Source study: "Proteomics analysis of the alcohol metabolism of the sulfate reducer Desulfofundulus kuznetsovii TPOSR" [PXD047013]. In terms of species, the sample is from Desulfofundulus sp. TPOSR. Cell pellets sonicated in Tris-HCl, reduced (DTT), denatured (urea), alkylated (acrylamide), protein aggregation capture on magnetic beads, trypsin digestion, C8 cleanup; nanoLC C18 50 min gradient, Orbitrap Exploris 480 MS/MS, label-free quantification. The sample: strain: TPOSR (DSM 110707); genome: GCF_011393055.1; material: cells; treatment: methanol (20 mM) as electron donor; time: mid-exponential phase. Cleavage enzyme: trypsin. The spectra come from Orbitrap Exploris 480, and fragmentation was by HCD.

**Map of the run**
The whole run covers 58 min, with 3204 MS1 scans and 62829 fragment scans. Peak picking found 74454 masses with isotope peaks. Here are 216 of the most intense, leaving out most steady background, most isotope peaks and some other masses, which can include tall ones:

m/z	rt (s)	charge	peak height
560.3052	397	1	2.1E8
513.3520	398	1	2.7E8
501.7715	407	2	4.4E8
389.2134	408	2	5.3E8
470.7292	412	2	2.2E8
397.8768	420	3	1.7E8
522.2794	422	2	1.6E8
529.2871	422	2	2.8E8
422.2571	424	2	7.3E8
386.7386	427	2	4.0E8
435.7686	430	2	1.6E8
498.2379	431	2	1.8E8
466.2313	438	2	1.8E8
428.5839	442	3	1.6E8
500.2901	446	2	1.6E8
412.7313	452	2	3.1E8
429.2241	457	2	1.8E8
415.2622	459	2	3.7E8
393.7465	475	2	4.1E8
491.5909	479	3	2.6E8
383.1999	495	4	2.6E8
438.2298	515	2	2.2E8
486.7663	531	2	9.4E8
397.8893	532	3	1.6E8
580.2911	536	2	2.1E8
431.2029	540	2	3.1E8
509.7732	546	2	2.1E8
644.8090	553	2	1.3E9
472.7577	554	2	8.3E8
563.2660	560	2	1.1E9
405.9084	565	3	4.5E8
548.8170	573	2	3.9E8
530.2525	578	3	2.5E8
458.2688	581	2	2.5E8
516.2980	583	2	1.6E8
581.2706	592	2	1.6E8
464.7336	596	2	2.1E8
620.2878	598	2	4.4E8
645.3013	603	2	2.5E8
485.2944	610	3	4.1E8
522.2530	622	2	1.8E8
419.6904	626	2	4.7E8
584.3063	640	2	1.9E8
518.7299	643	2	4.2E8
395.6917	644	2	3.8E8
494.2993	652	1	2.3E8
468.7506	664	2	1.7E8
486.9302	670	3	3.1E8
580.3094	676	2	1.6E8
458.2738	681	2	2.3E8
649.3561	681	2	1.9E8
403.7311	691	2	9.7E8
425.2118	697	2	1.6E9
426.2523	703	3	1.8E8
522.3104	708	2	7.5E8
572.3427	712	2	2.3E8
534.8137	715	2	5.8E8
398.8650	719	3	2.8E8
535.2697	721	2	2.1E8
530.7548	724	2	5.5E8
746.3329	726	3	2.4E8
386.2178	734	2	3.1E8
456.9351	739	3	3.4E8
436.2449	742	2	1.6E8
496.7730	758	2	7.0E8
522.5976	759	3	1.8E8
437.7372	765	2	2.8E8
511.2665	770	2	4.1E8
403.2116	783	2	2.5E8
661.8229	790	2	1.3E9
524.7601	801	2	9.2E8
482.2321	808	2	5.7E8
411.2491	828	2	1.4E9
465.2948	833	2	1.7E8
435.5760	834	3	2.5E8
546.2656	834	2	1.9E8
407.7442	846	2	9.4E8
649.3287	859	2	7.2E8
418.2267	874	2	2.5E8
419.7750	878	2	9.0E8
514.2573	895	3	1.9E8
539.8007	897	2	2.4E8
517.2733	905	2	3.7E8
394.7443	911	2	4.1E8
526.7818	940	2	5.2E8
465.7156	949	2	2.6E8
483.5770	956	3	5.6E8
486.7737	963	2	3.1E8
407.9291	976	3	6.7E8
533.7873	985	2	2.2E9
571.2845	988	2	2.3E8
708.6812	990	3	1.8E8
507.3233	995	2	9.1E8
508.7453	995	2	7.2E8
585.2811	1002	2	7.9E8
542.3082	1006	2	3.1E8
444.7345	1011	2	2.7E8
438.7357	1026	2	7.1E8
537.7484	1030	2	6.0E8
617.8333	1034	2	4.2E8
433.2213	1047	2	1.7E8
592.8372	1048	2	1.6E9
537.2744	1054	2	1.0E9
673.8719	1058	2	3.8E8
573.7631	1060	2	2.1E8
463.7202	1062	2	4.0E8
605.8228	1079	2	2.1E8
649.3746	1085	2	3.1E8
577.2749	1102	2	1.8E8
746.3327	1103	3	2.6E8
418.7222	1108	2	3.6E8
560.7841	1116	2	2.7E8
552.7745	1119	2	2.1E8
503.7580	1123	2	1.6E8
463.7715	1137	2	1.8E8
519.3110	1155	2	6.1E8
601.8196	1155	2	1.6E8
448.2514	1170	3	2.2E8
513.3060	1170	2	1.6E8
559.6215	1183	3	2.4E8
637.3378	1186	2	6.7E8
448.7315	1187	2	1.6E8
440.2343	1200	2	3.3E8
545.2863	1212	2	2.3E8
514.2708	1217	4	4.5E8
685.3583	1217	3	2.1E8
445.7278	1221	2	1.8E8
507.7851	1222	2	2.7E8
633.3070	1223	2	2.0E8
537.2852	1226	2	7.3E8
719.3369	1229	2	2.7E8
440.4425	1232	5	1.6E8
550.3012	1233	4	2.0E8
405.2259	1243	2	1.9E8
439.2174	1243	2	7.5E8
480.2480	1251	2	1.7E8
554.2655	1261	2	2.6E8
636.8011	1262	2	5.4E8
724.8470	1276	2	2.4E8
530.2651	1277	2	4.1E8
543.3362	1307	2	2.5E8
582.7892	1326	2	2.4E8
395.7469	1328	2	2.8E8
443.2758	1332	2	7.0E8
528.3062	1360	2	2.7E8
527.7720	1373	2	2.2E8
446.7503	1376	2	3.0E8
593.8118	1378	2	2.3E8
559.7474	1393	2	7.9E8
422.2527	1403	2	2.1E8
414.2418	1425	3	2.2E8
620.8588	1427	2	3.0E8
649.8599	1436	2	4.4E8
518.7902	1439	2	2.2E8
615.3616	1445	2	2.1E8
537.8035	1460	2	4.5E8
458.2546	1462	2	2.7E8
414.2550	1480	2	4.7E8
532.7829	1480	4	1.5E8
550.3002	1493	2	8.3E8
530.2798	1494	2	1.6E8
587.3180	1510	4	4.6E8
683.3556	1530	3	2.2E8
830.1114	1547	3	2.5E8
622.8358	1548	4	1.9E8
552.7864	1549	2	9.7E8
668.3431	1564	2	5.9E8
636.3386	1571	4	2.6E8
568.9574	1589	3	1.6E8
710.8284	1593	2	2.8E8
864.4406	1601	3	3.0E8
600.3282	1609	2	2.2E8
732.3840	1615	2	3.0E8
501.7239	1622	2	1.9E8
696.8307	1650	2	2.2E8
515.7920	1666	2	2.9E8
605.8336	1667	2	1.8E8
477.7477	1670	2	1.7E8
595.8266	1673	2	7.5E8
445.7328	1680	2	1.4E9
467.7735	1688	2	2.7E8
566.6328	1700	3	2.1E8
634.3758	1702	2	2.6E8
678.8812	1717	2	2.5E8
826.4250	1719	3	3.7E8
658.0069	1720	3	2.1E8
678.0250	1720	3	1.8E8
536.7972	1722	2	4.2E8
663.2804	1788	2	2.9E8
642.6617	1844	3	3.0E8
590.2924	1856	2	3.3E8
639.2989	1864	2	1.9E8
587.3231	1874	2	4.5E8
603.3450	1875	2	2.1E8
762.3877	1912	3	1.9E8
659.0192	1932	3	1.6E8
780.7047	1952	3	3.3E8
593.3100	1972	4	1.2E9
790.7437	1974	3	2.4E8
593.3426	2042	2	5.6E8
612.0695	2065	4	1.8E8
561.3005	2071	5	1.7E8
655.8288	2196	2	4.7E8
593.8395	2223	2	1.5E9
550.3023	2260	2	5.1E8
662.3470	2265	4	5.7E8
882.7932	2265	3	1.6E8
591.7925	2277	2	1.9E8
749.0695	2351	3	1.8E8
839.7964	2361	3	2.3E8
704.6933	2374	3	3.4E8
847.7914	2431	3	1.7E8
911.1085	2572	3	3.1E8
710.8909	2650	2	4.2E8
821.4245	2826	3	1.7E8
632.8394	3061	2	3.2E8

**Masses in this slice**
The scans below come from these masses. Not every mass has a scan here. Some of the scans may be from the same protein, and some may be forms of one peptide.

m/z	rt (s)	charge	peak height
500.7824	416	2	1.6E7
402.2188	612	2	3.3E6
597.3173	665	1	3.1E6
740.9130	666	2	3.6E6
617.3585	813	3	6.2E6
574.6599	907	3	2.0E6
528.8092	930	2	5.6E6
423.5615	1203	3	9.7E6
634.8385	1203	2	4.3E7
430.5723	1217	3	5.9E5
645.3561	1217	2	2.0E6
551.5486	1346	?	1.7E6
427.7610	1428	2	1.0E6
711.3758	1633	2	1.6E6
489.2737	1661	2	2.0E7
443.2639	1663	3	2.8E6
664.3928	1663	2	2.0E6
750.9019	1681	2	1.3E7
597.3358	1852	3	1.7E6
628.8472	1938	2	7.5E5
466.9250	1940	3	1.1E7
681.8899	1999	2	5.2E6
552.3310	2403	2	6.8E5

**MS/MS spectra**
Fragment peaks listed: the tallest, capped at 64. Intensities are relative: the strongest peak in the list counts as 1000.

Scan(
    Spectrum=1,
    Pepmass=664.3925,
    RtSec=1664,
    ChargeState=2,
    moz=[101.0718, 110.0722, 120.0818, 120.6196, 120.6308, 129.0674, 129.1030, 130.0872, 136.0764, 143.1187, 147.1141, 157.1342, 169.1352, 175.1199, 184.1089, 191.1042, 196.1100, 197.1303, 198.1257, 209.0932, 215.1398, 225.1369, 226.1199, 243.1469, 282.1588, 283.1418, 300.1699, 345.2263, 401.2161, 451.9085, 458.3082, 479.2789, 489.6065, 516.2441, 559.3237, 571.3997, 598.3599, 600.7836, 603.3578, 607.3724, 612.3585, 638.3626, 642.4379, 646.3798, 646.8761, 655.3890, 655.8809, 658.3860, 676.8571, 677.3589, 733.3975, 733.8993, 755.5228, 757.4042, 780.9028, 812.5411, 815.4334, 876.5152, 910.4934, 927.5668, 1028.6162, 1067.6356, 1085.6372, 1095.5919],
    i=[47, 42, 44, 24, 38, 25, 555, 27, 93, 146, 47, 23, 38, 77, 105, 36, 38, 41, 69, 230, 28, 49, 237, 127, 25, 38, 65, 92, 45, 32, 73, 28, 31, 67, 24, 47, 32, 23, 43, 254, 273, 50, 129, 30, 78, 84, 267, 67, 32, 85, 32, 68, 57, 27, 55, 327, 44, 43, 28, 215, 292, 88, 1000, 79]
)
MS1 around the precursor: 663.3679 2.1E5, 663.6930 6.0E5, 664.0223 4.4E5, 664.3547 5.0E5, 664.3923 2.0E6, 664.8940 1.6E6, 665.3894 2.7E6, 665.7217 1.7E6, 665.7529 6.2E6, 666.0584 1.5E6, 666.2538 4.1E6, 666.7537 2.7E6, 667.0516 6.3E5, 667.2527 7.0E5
Proposed sequence: NKGTDGLALIGIR [secure]
Source protein: Bifunctional protein PyrR (pyrR, A0A1M6BTN6, Desulfofundulus thermosubterraneus)
Labelled peaks:
- 1085.6372: y11
- 812.5411: y8
- 1028.6162: y10
- 655.8809: prec-NH3²⁺
- 607.3724: y12²⁺
- 226.1199: b2-NH3
- 927.5668: y9
- 642.4379: y6
- 243.1469: b2
- 345.2263: y3
- 1067.6356: y11-H2O
- 655.3890: prec-H2O²⁺
- 175.1199: y1
- 458.3082: y4
- 516.2441: b5
- 300.1699: b3
- 755.5228: y7
- 225.1369: b2-H2O
- 571.3997: y5
- 401.2161: b4
- 283.1418: b3-NH3
- 598.3599: y12-H2O²⁺
- 282.1588: b3-H2O

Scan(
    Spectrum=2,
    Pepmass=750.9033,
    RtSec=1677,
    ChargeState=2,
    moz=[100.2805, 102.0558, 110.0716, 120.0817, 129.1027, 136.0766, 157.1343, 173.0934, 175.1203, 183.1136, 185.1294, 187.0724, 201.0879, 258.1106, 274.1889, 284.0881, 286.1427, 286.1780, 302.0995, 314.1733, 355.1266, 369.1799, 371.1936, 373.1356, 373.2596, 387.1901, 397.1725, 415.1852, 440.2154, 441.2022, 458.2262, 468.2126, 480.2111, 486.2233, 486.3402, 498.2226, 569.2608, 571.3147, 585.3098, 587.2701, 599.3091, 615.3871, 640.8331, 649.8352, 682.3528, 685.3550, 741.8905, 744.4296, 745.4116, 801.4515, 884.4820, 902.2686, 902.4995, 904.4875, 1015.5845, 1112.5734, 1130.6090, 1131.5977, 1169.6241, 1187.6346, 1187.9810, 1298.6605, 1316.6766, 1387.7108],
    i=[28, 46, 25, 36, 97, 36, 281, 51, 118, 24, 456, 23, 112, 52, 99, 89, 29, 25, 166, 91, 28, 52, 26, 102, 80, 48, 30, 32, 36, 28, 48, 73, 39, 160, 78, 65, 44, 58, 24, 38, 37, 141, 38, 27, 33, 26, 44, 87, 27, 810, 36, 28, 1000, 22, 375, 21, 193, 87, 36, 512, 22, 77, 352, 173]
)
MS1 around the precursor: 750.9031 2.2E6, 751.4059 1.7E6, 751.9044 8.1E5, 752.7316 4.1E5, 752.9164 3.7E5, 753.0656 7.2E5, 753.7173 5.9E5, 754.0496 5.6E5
Proposed sequence: IAEGDLTGEELVVR [secure]
Source protein: Methyl-accepting chemotaxis protein (SAMN02745219_01764, A0A1M6GK84, Desulfofundulus thermosubterraneus)
Labelled peaks:
- 902.4995: y8
- 801.4515: y7
- 1187.6346: y11
- 185.1294: b2
- 1015.5845: y9
- 1316.6766: y12
- 157.1343: a2
- 1130.6090: y10
- 1387.7108: y13
- 302.0995: int. EGD
- 486.2233: b5
- 615.3871: y5
- 175.1203: y1
- 201.0879: int. AE
- 373.1356: int. AEGD
- 274.1889: y2
- 314.1733: b3
- 284.0881: int. EGD-H2O
- 744.4296: y6
- 373.2596: y3
- 486.3402: y4
- 1298.6605: y12-H2O
- 468.2126: b5-H2O
- 571.3147: a6
- 258.1106: int. AEG
- 173.0934: int. AE-CO
- 458.2262: a5
- 387.1901: int. GDLT
- 102.0558: immonium E
- 599.3091: b6
- 884.4820: y8-H2O
- 1169.6241: y11-H2O
- 415.1852: int. EGDL
- 286.1427: int. GDL
- 649.8352: y12-H2O²⁺
- 685.3550: y13-H2O²⁺
- 371.1936: b4
- 286.1780: a3
- 585.3098: y11-H2O²⁺
- 187.0724: int. EG

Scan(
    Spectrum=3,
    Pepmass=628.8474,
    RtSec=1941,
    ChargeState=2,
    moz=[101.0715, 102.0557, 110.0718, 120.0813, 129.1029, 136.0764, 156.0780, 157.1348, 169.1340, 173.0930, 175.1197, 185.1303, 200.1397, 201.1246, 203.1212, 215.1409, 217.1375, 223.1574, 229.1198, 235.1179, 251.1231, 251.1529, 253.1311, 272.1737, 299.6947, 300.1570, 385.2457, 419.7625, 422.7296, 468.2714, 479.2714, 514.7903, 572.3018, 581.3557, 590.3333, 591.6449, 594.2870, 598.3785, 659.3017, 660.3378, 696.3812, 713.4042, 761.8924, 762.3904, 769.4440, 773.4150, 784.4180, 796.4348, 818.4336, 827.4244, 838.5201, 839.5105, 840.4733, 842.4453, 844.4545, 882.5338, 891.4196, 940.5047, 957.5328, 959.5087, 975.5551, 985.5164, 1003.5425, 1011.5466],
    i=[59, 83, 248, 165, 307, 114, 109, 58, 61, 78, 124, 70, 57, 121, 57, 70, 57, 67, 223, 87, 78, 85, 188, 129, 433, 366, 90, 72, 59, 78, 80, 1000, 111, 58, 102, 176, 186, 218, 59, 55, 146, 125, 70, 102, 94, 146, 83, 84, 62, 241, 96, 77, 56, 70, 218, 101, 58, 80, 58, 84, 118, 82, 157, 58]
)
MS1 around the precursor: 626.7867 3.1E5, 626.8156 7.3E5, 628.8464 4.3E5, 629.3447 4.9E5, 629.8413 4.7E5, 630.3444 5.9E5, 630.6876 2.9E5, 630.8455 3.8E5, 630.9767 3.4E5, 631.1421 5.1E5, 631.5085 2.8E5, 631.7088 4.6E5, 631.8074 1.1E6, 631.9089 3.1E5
Proposed sequence: LDAIMDLGRPR [secure]
Source protein: Bifunctional protein PyrR (pyrR, A0A1M6BTN6, Desulfofundulus thermosubterraneus)
Labelled peaks:
- 514.7903: y9²⁺
- 299.6947: y5²⁺
- 300.1570: b3
- 827.4244: y7-NH3
- 229.1198: b2
- 844.4545: y7
- 598.3785: y5
- 696.3812: y6-NH3
- 272.1737: y2
- 713.4042: y6
- 175.1197: y1
- 201.1246: a2
- 572.3018: y10²⁺
- 985.5164: b9
- 940.5047: y8-NH3
- 479.2714: y8²⁺
- 468.2714: y4-NH3
- 185.1303: int. AI
- 422.7296: y7²⁺
- 659.3017: b6
- 157.1348: int. AI-CO
- 581.3557: y5-NH3
- 957.5328: y8
- 1011.5466: y9-NH3

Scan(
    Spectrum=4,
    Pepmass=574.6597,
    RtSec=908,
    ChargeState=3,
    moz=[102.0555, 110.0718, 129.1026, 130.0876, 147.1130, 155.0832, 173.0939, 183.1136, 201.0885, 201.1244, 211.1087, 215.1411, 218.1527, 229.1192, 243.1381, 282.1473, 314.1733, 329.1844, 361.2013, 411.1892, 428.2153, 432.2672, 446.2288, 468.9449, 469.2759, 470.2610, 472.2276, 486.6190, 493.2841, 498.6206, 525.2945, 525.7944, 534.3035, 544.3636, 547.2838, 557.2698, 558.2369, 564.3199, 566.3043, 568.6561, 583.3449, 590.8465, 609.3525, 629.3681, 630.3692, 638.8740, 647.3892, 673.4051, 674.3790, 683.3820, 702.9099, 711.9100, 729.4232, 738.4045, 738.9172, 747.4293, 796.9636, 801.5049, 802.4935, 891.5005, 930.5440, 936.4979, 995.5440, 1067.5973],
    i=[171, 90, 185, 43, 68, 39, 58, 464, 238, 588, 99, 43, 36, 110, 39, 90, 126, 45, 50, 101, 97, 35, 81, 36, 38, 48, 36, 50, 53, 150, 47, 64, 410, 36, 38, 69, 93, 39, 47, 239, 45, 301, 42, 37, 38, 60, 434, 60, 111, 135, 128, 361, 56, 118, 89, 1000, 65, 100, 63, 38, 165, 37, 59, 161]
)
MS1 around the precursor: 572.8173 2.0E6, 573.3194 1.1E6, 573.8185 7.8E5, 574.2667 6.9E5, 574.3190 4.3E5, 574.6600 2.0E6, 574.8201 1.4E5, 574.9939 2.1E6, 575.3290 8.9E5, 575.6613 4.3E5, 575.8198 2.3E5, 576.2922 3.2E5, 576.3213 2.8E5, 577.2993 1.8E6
Proposed sequence: EVAELLHEKERLQK [secure]
Source protein: Small ribosomal subunit protein uS2 (rpsB, A0A6N7IQY3, Desulfofundulus thermobenzoicus)
Labelled peaks:
- 747.4293: y12²⁺
- 201.1244: a2
- 647.3892: y10²⁺
- 534.3035: y8²⁺
- 711.9100: y11²⁺
- 590.8465: y9²⁺
- 568.6561: prec-H2O³⁺
- 201.0885: int. AE
- 129.1026: y1-H2O
- 102.0555: a1
- 930.5440: y7
- 1067.5973: y8
- 498.6206: y12³⁺
- 702.9099: y11-H2O²⁺
- 314.1733: int. AEL
- 229.1192: b2
- 411.1892: b4-H2O
- 801.5049: y6
- 211.1087: b2-H2O
- 110.0718: immonium H
- 282.1473: b3-H2O
- 738.9172: y12-NH3²⁺
- 147.1130: y1
- 796.9636: y13²⁺
- 525.7944: y8-NH3²⁺
- 673.4051: y5
- 638.8740: y10-NH3²⁺
- 173.0939: int. AE-CO
- 525.2945: b9²⁺
- 130.0876: y1-NH3
- 544.3636: y4

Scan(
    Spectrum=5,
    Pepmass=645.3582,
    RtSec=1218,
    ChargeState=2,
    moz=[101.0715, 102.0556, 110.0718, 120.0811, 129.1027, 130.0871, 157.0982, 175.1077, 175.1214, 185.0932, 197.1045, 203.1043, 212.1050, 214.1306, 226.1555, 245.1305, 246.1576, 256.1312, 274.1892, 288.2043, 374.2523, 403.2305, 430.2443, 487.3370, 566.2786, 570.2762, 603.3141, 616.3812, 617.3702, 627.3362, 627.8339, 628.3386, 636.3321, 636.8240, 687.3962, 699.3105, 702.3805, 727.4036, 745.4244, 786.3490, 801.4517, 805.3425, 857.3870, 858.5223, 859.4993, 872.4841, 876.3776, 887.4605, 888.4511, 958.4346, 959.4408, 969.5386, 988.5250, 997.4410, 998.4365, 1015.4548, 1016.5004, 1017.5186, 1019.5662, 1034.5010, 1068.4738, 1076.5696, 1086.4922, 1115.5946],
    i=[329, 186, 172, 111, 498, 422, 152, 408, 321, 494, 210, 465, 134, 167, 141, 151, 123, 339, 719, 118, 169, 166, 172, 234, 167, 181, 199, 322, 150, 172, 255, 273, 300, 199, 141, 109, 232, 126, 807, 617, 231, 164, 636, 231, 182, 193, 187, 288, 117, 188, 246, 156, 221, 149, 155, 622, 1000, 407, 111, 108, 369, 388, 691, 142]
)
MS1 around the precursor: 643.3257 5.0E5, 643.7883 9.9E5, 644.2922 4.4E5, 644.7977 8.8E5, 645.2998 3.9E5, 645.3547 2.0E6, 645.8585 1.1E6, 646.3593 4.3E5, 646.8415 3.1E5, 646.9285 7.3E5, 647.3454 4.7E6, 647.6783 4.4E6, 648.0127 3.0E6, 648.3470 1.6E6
Proposed sequence: GRGFAVVAEEVR [secure]
Source protein: Methyl-accepting chemotaxis protein (SAMN02745219_01764, A0A1M6GK84, Desulfofundulus thermosubterraneus)
Labelled peaks:
- 1016.5004: b10
- 274.1892: y2
- 1076.5696: y10
- 175.1214: y1
- 887.4605: b9
- 702.3805: y6
- 801.4517: y7
- 988.5250: a10
- 197.1045: b2-NH3
- 603.3141: y5
- 872.4841: y8
- 102.0556: immonium E
- 214.1306: b2
- 403.2305: y3
- 1115.5946: b11
- 687.3962: b7
- 120.0811: immonium F
- 1019.5662: y9

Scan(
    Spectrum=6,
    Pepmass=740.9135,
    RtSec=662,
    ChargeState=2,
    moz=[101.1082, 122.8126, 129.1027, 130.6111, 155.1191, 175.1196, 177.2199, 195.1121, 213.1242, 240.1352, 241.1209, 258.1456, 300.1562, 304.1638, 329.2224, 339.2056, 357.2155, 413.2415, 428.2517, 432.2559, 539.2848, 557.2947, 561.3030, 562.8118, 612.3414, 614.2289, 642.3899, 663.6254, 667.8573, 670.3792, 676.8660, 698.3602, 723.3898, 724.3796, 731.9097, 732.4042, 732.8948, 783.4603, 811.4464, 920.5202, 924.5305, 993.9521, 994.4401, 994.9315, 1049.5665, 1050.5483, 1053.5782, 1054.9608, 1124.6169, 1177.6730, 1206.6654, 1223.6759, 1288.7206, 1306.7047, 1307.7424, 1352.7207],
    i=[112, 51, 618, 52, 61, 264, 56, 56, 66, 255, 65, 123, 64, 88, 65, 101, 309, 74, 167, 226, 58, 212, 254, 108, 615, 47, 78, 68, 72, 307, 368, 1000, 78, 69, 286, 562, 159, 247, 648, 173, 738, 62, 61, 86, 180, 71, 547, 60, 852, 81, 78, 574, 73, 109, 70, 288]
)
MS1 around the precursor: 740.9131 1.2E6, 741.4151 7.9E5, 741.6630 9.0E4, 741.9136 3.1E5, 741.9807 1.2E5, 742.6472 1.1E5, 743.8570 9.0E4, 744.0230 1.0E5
Proposed sequence: KEVAELLHEKER [secure]
Source protein: Small ribosomal subunit protein uS2 (rpsB, A0A6N7IQY3, Desulfofundulus thermobenzoicus)
Labelled peaks:
- 698.3602: y5
- 1124.6169: y9
- 924.5305: y7
- 811.4464: y6
- 612.3414: y10²⁺
- 1223.6759: y10
- 732.4042: prec-NH3²⁺
- 1053.5782: y8
- 676.8660: y11²⁺
- 357.2155: b3
- 670.3792: b6
- 1352.7207: y11
- 731.9097: prec-H2O²⁺
- 175.1196: y1
- 240.1352: b2-H2O
- 561.3030: y4
- 783.4603: b7
- 432.2559: y3
- 557.2947: b5
- 1049.5665: b9
- 920.5202: b8
- 428.2517: b4
- 258.1456: b2
- 101.1082: a1
- 1306.7047: b11
- 562.8118: y9²⁺
- 339.2056: b3-H2O
- 304.1638: y2
- 1177.6730: b10
- 1206.6654: y10-NH3
- 413.2415: int. VAEL
- 667.8573: y11-H2O²⁺
- 329.2224: a3
- 241.1209: b2-NH3
- 300.1562: int. EVA
- 539.2848: b5-H2O

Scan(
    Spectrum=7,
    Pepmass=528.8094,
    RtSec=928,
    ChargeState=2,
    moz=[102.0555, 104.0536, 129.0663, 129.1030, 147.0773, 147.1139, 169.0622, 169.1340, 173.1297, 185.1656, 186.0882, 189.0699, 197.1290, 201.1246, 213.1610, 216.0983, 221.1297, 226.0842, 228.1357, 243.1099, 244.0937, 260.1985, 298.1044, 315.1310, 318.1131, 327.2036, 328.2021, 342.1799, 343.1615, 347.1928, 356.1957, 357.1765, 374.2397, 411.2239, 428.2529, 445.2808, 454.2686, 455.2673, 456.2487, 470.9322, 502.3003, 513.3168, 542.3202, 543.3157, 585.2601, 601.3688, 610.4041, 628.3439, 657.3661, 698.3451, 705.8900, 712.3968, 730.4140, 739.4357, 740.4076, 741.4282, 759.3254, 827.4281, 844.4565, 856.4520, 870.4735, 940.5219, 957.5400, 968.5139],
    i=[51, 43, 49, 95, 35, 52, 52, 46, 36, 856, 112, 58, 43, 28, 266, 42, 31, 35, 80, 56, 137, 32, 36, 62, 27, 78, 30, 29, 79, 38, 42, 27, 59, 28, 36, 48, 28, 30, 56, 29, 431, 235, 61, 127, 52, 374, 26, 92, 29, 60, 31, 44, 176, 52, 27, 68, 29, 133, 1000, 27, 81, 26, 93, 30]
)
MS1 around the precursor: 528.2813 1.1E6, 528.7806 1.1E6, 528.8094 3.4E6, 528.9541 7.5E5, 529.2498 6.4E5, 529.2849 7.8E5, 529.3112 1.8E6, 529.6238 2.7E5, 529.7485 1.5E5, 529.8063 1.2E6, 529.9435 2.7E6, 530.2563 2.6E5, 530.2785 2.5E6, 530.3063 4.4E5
Proposed sequence: VINEVGANIK [secure]
Source protein: Methyl-accepting chemotaxis protein (SAMN02745219_01764, A0A1M6GK84, Desulfofundulus thermosubterraneus)
Labelled peaks:
- 844.4565: y8
- 185.1656: a2
- 502.3003: y5
- 601.3688: y6
- 213.1610: b2
- 730.4140: y7
- 244.0937: int. NE
- 827.4281: y8-NH3
- 186.0882: int. AN
- 129.1030: y1-H2O
- 957.5400: y9
- 228.1357: int. IN
- 343.1615: int. NEV
- 327.2036: b3
- 374.2397: y3
- 243.1099: int. GAN
- 456.2487: b4
- 147.1139: y1
- 102.0555: immonium E
- 129.0663: int. GA
- 445.2808: y4
- 712.3968: y7-H2O
- 216.0983: int. NE-CO
- 356.1957: int. GANI
- 428.2529: y4-NH3
- 226.0842: int. NE-H2O
- 260.1985: y2
- 342.1799: int. VGAN
- 357.1765: int. INE
- 940.5219: y9-NH3

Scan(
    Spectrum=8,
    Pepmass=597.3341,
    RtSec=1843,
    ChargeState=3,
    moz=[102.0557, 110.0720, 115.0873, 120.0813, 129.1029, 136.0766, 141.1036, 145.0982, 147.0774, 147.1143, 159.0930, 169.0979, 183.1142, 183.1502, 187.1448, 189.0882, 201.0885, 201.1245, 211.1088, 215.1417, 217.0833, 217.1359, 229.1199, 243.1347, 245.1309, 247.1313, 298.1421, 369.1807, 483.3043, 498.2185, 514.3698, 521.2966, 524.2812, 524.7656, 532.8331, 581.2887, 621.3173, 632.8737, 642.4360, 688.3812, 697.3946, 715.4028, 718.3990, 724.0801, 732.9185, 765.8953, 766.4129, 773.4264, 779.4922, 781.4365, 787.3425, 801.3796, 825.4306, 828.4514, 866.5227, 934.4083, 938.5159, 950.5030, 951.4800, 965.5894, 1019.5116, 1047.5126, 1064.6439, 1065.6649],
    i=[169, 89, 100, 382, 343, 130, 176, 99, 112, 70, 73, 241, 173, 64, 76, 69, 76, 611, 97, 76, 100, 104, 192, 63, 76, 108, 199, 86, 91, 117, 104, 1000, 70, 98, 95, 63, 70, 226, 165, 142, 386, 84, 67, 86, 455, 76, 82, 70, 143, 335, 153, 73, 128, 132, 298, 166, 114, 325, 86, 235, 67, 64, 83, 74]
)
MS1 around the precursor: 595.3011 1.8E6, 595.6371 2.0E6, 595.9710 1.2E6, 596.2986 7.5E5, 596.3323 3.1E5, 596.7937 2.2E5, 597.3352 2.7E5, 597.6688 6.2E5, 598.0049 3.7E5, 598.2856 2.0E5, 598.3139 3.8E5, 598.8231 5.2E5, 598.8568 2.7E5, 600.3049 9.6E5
Proposed sequence: EVPAEAEVVSHQLLLR [secure]
Source protein: Proline--tRNA ligase (proS, A0A1M6B4B7, Desulfofundulus thermosubterraneus)
Labelled peaks:
- 521.2966: y14³⁺
- 201.1245: a2
- 732.9185: y13²⁺
- 697.3946: y12²⁺
- 781.4365: y14²⁺
- 866.5227: y7
- 965.5894: y8
- 632.8737: y11²⁺
- 298.1421: int. PAE
- 229.1199: b2
- 102.0557: a1
- 642.4360: y5
- 779.4922: y6
- 688.3812: y12-H2O²⁺
- 498.2185: int. PAEAE
- 514.3698: y4
- 211.1088: b2-H2O
- 532.8331: y9²⁺
- 483.3043: y8²⁺
- 110.0720: immonium H
- 369.1807: int. PAEA
- 1064.6439: y9

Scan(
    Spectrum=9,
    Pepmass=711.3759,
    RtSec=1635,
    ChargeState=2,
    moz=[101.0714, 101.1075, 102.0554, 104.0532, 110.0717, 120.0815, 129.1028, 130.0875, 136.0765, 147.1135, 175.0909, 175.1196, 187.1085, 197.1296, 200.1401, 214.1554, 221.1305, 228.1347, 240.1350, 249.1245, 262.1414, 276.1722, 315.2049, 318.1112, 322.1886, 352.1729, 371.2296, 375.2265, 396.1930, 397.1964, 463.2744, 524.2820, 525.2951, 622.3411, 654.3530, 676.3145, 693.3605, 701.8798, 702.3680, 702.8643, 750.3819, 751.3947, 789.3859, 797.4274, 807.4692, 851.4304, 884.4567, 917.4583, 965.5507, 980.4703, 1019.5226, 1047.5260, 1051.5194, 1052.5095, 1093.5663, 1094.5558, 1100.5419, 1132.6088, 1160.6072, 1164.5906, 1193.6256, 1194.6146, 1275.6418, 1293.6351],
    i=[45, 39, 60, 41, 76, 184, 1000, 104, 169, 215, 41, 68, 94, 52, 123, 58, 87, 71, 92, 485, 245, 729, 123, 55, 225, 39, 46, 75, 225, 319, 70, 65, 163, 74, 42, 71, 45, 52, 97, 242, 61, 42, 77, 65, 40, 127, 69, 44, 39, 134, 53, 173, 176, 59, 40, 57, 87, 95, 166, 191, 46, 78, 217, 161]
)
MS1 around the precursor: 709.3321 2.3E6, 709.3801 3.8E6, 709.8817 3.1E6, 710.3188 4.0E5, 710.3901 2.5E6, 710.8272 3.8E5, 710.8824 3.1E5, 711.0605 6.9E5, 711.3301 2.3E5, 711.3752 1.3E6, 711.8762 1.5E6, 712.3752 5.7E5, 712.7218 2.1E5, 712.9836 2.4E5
Proposed sequence: NLNDRLASYLDK [secure]
Source protein: Keratin, type I cytoskeletal 10 (KRT10, P13645, Homo sapiens) (or a close relative), a common contaminant
Labelled peaks:
- 129.1028: y1-H2O
- 262.1414: y2
- 702.8643: prec-NH3²⁺
- 1275.6418: b11
- 147.1135: y1
- 1047.5260: b9
- 136.0765: immonium Y
- 1160.6072: b10
- 200.1401: a2
- 130.0875: y1-NH3
- 702.3680: prec-H2O²⁺
- 1132.6088: a10
- 1194.6146: y10
- 375.2265: y3
- 228.1347: b2
- 884.4567: b8
- 797.4274: b7
- 654.3530: y11²⁺
- 965.5507: y8
- 101.1075: immonium K

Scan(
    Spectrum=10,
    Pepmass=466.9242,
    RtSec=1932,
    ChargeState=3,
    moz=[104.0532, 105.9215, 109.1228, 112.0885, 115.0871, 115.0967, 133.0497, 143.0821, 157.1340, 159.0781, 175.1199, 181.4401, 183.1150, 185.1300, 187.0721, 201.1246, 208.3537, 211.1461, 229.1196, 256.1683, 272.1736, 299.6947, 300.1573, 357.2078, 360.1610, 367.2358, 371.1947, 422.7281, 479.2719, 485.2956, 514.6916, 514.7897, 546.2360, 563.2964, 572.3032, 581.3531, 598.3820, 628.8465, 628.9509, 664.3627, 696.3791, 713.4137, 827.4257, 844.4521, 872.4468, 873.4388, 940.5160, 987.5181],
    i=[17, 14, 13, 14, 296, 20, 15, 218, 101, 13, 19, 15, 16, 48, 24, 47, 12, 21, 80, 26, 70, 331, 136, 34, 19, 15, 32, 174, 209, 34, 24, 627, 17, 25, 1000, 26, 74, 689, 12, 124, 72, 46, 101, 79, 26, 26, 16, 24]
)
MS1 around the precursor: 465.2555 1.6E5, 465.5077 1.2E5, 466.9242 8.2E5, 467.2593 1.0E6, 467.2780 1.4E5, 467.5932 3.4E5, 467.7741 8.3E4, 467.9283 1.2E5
Against scan 3, the neutral mass is about 142.07 Da heavier. The two peak together, so the shorter may have broken off the longer in the ion source. The peaks in common include scan 3's y5, y5²⁺, y6, y7, y7²⁺, y8²⁺, y9²⁺ and y10²⁺. Shifted by that mass: scan 3's b2 to 371.1947 (b4 here).
Proposed sequence: AALDAIMDLGRPR [secure]
Source protein: Bifunctional protein PyrR (pyrR, A0A1M6BTN6, Desulfofundulus thermosubterraneus)
Labelled peaks:
- 572.3032: y10²⁺
- 628.8465: y11²⁺
- 514.7897: y9²⁺
- 299.6947: y5²⁺
- 115.0871: a2
- 143.0821: b2
- 479.2719: y8²⁺
- 422.7281: y7²⁺
- 300.1573: int. ALD
- 664.3627: y12²⁺
- 827.4257: y7-NH3
- 157.1340: int. AL-CO
- 229.1196: int. LD
- 844.4521: y7
- 598.3820: y5
- 696.3791: y6-NH3
- 272.1736: y2
- 185.1300: int. AL
- 201.1246: int. LD-CO
- 713.4137: y6
- 357.2078: y6²⁺
- 485.2956: y4
- 371.1947: b4
- 581.3531: y5-NH3
- 256.1683: b3
- 563.2964: y10-H2O²⁺
- 187.0721: int. DA
- 175.1199: y1
- 360.1610: int. IMD
- 104.0532: immonium M
- 940.5160: y8-NH3
- 112.0885: immonium R-NH3
- 159.0781: int. DA-CO

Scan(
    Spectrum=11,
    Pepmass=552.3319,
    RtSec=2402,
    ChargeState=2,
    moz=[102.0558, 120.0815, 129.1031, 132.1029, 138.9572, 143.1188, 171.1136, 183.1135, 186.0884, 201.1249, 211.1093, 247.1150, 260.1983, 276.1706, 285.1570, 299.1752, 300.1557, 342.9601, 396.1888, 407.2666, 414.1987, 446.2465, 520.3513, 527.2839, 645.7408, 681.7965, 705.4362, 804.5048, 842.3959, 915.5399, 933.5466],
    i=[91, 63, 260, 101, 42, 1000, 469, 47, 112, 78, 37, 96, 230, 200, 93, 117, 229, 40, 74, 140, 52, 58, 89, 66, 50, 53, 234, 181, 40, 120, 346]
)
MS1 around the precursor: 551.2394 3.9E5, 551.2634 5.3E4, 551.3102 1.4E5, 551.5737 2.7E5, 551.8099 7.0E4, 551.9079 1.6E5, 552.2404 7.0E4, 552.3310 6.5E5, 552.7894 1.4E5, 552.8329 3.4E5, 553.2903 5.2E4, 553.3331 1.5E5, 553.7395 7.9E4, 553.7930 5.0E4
Proposed sequence: GIEVGQIFKL [secure]
Source protein: Proline--tRNA ligase (proS, A0A1M6B4B7, Desulfofundulus thermosubterraneus)
Labelled peaks:
- 143.1188: a2
- 171.1136: b2
- 933.5466: y8
- 705.4362: y6
- 260.1983: y2
- 300.1557: b3
- 276.1706: int. FK
- 804.5048: y7
- 407.2666: y3
- 915.5399: y8-H2O
- 299.1752: int. GQI
- 186.0884: int. GQ
- 132.1029: y1
- 285.1570: int. VGQ
- 102.0558: immonium E
- 520.3513: y4
- 120.0815: immonium F
- 414.1987: int. EVGQ

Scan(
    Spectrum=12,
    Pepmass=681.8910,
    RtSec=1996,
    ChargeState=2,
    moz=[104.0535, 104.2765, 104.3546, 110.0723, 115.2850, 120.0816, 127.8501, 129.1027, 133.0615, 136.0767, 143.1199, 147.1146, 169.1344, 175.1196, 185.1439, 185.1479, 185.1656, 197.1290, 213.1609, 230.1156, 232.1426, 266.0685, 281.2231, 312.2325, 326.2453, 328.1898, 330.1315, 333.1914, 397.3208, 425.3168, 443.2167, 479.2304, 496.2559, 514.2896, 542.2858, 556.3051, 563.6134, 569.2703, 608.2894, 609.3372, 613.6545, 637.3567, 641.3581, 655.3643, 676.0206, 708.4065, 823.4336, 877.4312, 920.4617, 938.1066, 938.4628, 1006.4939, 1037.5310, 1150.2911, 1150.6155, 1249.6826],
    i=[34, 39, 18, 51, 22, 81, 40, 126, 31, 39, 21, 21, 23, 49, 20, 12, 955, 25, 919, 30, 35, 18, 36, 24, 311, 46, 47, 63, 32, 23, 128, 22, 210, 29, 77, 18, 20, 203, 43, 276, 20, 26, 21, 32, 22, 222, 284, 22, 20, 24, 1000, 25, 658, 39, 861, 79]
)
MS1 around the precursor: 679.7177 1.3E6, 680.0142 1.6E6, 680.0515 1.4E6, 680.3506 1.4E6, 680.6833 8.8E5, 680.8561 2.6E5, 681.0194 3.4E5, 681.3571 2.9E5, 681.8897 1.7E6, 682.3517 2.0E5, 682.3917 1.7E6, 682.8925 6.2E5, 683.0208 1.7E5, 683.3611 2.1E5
Proposed sequence: IVLVDDVIYTGR [secure]
Source protein: Bifunctional protein PyrR (pyrR, A0A1M6BTN6, Desulfofundulus thermosubterraneus)
Labelled peaks:
- 938.4628: y8
- 185.1656: a2
- 213.1609: b2
- 1150.6155: y10
- 1037.5310: y9
- 326.2453: b3
- 823.4336: y7
- 609.3372: y5
- 708.4065: y6
- 496.2559: y4
- 443.2167: int. LVDD
- 1249.6826: y11
- 333.1914: y3
- 175.1196: y1
- 330.1315: int. VDD
- 328.1898: int. LVD
- 136.0767: immonium Y
- 232.1426: y2
- 397.3208: a4
- 655.3643: b6
- 637.3567: b6-H2O
- 312.2325: int. VLV
- 425.3168: b4
- 479.2304: y4-NH3

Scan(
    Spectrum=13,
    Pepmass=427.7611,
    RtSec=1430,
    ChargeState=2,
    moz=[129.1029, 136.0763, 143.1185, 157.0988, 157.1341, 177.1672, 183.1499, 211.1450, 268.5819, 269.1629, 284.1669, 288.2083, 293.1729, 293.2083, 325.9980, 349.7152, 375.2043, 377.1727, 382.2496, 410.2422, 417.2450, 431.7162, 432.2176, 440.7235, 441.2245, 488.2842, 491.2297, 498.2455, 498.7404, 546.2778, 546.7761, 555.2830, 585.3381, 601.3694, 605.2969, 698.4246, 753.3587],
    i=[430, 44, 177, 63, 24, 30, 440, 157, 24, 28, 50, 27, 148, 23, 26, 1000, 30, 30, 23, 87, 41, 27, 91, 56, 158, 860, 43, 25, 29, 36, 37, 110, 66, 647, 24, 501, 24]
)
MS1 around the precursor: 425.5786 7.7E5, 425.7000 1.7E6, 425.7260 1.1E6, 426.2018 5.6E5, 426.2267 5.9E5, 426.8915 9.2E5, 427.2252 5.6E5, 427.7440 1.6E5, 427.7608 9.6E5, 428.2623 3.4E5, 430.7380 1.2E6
Proposed sequence: GVPLAERL [secure]
Source protein: Bifunctional protein PyrR (pyrR, A0A1M6BTN6, Desulfofundulus thermosubterraneus)
Labelled peaks:
- 349.7152: y6²⁺
- 488.2842: y4
- 601.3694: y5
- 698.4246: y6
- 183.1499: int. PL-CO
- 129.1029: a2
- 211.1450: int. PL
- 157.0988: b2
- 417.2450: y3
- 288.2083: y2

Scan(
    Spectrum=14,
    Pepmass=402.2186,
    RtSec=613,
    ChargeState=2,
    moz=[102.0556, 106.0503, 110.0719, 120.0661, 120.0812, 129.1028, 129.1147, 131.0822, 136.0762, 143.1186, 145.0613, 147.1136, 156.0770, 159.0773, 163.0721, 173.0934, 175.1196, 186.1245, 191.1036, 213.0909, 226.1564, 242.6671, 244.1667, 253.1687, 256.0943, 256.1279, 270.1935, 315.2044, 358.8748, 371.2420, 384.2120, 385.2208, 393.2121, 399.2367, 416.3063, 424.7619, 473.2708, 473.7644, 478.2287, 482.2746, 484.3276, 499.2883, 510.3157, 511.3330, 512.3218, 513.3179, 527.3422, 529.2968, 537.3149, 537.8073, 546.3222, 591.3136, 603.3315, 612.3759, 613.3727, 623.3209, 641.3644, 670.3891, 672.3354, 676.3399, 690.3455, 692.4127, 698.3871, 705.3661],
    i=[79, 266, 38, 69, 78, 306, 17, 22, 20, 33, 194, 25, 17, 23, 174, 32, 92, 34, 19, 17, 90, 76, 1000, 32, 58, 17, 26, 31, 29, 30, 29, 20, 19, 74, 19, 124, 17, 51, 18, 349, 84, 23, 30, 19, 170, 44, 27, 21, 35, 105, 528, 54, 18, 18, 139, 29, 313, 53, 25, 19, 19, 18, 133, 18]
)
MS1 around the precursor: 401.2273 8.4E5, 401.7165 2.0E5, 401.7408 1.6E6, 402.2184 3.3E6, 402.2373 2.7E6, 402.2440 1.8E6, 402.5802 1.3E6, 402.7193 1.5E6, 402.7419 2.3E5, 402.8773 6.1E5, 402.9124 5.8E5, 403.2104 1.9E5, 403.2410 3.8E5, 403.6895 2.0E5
Proposed sequence: IREIEGS [secure]
Source protein: Bifunctional protein PyrR (pyrR, A0A1M6BTN6, Desulfofundulus thermosubterraneus)
Labelled peaks:
- 641.3644: b5
- 106.0503: y1
- 145.0613: y2-H2O
- 163.0721: y2
- 512.3218: b4
- 613.3727: a5
- 698.3871: b6
- 484.3276: a4
- 102.0556: immonium E
- 399.2367: b3
- 670.3891: a6
- 253.1687: b2-NH3
- 371.2420: a3
- 270.1935: b2
- 672.3354: y6-H2O
- 393.2121: prec-H2O²⁺
- 690.3455: y6
- 129.1147: immonium R

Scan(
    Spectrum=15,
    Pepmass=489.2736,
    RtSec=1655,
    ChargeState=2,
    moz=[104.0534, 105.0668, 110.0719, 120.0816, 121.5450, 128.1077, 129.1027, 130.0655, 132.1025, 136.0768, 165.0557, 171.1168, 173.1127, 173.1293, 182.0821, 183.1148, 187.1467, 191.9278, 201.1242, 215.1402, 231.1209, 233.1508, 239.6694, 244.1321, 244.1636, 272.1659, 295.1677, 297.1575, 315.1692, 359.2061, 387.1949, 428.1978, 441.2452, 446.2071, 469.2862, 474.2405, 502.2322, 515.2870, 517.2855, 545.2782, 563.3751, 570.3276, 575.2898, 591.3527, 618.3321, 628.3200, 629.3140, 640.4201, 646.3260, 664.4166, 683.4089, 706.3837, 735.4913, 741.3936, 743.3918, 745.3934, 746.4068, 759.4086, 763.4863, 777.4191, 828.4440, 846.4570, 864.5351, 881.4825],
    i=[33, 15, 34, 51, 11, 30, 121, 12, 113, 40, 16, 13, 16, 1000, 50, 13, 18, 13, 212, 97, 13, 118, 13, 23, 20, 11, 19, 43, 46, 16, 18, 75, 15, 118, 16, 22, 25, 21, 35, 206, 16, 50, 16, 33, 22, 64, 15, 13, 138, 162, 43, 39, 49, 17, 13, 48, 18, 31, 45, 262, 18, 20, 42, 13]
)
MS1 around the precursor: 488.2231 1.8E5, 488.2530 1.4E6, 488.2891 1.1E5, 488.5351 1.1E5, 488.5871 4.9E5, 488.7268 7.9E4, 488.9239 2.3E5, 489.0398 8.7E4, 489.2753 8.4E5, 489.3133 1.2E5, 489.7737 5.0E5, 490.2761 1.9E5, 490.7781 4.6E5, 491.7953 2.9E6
Proposed sequence: SIADKMVTL [secure]
Source protein: Large ribosomal subunit protein bL17 (rplQ, A0A1M6GAK4, Desulfofundulus thermosubterraneus)
Labelled peaks:
- 173.1293: a2
- 777.4191: y7
- 201.1242: b2
- 646.3260: b6
- 233.1508: y2
- 446.2071: int. ADKM
- 132.1025: y1
- 215.1402: y2-H2O
- 628.3200: b6-H2O
- 745.3934: b7
- 315.1692: int. ADK
- 706.3837: y6
- 104.0534: immonium M
- 591.3527: y5
- 759.4086: y7-H2O
- 244.1321: int. DK
- 618.3321: a6
- 474.2405: int. DKMV
- 515.2870: b5
- 244.1636: a3
- 387.1949: b4
- 183.1148: b2-H2O
- 272.1659: b3

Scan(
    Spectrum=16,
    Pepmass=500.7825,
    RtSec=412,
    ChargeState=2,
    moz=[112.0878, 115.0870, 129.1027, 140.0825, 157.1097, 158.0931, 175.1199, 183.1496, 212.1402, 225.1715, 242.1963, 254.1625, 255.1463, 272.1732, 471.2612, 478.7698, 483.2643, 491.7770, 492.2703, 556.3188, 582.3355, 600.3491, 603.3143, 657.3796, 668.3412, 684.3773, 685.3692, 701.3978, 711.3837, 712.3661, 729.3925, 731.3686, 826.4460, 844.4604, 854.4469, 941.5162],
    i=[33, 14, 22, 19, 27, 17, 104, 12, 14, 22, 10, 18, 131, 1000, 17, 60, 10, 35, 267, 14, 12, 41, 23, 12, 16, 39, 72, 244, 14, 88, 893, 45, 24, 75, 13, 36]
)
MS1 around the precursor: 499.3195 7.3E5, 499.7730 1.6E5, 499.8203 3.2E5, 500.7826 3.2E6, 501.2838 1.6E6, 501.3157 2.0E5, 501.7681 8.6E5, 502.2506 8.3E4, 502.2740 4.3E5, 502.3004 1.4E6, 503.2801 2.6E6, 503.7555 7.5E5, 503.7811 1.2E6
Proposed sequence: RIQTTEPR [secure]
Source protein: Large ribosomal subunit protein bL17 (rplQ, A0A1M6GAK4, Desulfofundulus thermosubterraneus)
Labelled peaks:
- 272.1732: y2
- 729.3925: b6
- 492.2703: prec-NH3²⁺
- 701.3978: a6
- 255.1463: y2-NH3
- 175.1199: y1
- 712.3661: b6-NH3
- 844.4604: y7
- 731.3686: y6
- 600.3491: b5
- 491.7770: prec-H2O²⁺
- 112.0878: immonium R-NH3
- 157.1097: y1-H2O
- 826.4460: b7
- 603.3143: y5
- 254.1625: y2-H2O
- 158.0931: y1-NH3
- 711.3837: b6-H2O
- 582.3355: b5-H2O
- 242.1963: a2

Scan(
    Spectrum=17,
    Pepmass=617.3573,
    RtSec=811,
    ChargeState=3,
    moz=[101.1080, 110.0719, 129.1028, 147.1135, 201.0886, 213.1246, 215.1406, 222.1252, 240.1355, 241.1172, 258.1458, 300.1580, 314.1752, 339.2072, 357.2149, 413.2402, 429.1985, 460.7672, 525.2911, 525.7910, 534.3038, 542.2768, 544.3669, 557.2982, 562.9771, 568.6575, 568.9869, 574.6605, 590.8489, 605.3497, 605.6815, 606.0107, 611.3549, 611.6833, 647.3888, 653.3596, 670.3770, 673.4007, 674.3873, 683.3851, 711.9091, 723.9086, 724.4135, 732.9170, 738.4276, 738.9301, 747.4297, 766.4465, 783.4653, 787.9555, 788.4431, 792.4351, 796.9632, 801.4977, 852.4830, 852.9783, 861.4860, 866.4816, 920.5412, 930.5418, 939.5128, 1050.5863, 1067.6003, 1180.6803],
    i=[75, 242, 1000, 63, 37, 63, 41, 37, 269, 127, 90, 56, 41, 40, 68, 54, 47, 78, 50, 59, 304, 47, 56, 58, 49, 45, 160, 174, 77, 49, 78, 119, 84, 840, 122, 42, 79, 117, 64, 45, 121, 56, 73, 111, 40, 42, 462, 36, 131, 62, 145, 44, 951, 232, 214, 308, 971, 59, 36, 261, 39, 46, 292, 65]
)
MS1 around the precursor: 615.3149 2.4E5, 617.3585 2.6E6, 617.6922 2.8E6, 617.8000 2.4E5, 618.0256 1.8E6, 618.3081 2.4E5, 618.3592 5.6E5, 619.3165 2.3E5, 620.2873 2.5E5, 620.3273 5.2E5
Compared with scan 4, this peptide measures about 128.09 Da heavier. Recurring here: that scan's y7, y8, y8²⁺, y9²⁺, y10²⁺, y11²⁺, y12²⁺ and y13²⁺. Moved by the same mass: that scan's b2 to 357.2149 (b3 here).
Proposed sequence: KEVAELLHEKERLQK [secure]
Source protein: Small ribosomal subunit protein uS2 (rpsB, A0A6N7IQY3, Desulfofundulus thermobenzoicus)
Labelled peaks:
- 129.1028: y1-H2O
- 861.4860: y14²⁺
- 796.9632: y13²⁺
- 611.6833: prec-NH3³⁺
- 747.4297: y12²⁺
- 852.9783: y14-NH3²⁺
- 534.3038: y8²⁺
- 1067.6003: y8
- 240.1355: b2-H2O
- 930.5418: y7
- 110.0719: immonium H
- 801.4977: y6
- 852.4830: b14²⁺
- 574.6605: y14³⁺
- 788.4431: b13²⁺
- 783.4653: b7
- 241.1172: b2-NH3
- 647.3888: y10²⁺
- 711.9091: y11²⁺
- 673.4007: y5
- 258.1458: b2
- 611.3549: prec-H2O³⁺
- 670.3770: b6
- 460.7672: b8²⁺
- 590.8489: y9²⁺
- 101.1080: a1
- 357.2149: b3
- 1180.6803: y9
- 147.1135: y1
- 787.9555: y13-H2O²⁺
- 525.7910: y8-NH3²⁺
- 557.2982: b5
- 300.1580: int. EVA
- 413.2402: int. VAEL
- 525.2911: b9²⁺
- 429.1985: int. EVAE
- 738.9301: y12-H2O²⁺ iso1
- 653.3596: b6-NH3
- 314.1752: int. AEL
- 738.4276: y12-H2O²⁺
- 339.2072: b3-H2O
- 201.0886: int. AE

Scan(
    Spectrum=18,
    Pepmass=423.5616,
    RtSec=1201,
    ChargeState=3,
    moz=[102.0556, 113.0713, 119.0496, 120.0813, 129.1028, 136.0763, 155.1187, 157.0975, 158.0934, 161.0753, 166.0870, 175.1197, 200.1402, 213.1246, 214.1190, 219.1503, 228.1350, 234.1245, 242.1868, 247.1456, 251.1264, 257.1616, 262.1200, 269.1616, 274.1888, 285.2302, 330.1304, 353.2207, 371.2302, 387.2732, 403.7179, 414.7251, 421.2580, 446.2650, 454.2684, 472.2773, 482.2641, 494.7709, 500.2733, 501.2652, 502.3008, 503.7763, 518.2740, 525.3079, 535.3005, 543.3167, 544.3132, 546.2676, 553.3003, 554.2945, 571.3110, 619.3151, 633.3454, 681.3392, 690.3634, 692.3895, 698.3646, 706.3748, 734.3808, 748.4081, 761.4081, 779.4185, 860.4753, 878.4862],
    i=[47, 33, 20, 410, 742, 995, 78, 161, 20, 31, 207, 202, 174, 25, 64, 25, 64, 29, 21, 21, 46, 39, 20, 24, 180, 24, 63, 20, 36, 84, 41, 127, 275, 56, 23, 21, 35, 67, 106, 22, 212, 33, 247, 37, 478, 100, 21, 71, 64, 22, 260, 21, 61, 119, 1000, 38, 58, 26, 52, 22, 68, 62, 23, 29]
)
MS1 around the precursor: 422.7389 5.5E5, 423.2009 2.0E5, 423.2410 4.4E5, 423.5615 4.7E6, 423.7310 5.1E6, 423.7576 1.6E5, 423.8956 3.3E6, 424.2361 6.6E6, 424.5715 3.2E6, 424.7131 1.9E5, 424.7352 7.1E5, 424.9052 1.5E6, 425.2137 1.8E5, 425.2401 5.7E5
Proposed sequence: KIEEAYNFVR [secure]
Source protein: a variant or close relative of Small ribosomal subunit protein uS2 (rpsB, A0A6N7IQY3, Desulfofundulus thermobenzoicus)
Labelled peaks:
- 136.0763: immonium Y
- 535.3005: y4
- 120.0813: immonium F
- 421.2580: y3
- 571.3110: b5
- 518.2740: y4-NH3
- 175.1197: y1
- 274.1888: y2
- 681.3392: y5-NH3
- 500.2733: b4
- 543.3167: a5
- 553.3003: b5-H2O
- 330.1304: int. EEA
- 698.3646: y5
- 734.3808: b6
- 102.0556: immonium E
- 257.1616: y2-NH3
- 371.2302: b3
- 482.2641: b4-H2O
- 234.1245: int. NF-CO
- 706.3748: a6
- 219.1503: int. FV-CO
- 247.1456: int. FV
- 472.2773: a4
- 242.1868: b2
- 353.2207: b3-H2O
- 262.1200: int. NF
- 158.0934: y1-NH3

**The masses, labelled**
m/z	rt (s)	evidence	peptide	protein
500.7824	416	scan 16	RIQTTEPR	rplQ
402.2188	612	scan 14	IREIEGS	pyrR
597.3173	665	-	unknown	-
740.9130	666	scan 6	KEVAELLHEKER	rpsB
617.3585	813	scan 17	KEVAELLHEKERLQK	rpsB
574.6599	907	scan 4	EVAELLHEKERLQK	rpsB
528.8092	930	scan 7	VINEVGANIK	Methyl-accepting chemotaxis protein (A0A1M6GK84)
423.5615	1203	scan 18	KIEEAYNFVR	a variant or close relative of rpsB
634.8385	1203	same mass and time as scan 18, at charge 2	KIEEAYNFVR	a variant or close relative of rpsB
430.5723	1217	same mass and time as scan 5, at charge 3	GRGFAVVAEEVR	Methyl-accepting chemotaxis protein (A0A1M6GK84)
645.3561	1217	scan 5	GRGFAVVAEEVR	Methyl-accepting chemotaxis protein (A0A1M6GK84)
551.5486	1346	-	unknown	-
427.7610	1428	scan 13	GVPLAERL	pyrR
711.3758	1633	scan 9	NLNDRLASYLDK	KRT10 of Homo sapiens (or a close relative), a contaminant
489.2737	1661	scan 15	SIADKMVTL	rplQ
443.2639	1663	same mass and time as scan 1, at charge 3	NKGTDGLALIGIR	pyrR
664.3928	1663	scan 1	NKGTDGLALIGIR	pyrR
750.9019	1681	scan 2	IAEGDLTGEELVVR	Methyl-accepting chemotaxis protein (A0A1M6GK84)
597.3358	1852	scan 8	EVPAEAEVVSHQLLLR	proS
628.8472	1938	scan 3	LDAIMDLGRPR	pyrR
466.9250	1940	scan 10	AALDAIMDLGRPR	pyrR
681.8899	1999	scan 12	IVLVDDVIYTGR	pyrR
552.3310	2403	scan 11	GIEVGQIFKL	proS

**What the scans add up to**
- Scans 1, 3, 10, 12, 13 and 14: 6 peptides of Bifunctional protein PyrR (pyrR, A0A1M6BTN6, Desulfofundulus thermosubterraneus). These scans cover residues 28-40, 43-50, 54-60, 99-110 and 114-126 of its 179 residues.
- Scans 2, 5 and 7: 3 peptides of Methyl-accepting chemotaxis protein (SAMN02745219_01764, A0A1M6GK84, Desulfofundulus thermosubterraneus). These scans cover residues 219-232, 388-399 and 443-452 of its 519 residues.
- Scans 4, 6, 17 and 18: 4 peptides of Small ribosomal subunit protein uS2 (rpsB, A0A6N7IQY3, Desulfofundulus thermobenzoicus) or of its close relatives.
- Scans 8 and 11: 2 peptides of Proline--tRNA ligase (proS, A0A1M6B4B7, Desulfofundulus thermosubterraneus). These scans cover residues 13-28 and 407-416 of its 571 residues.
- Scans 15 and 16: 2 peptides of Large ribosomal subunit protein bL17 (rplQ, A0A1M6GAK4, Desulfofundulus thermosubterraneus). These scans cover residues 29-36 and 42-50 of its 112 residues.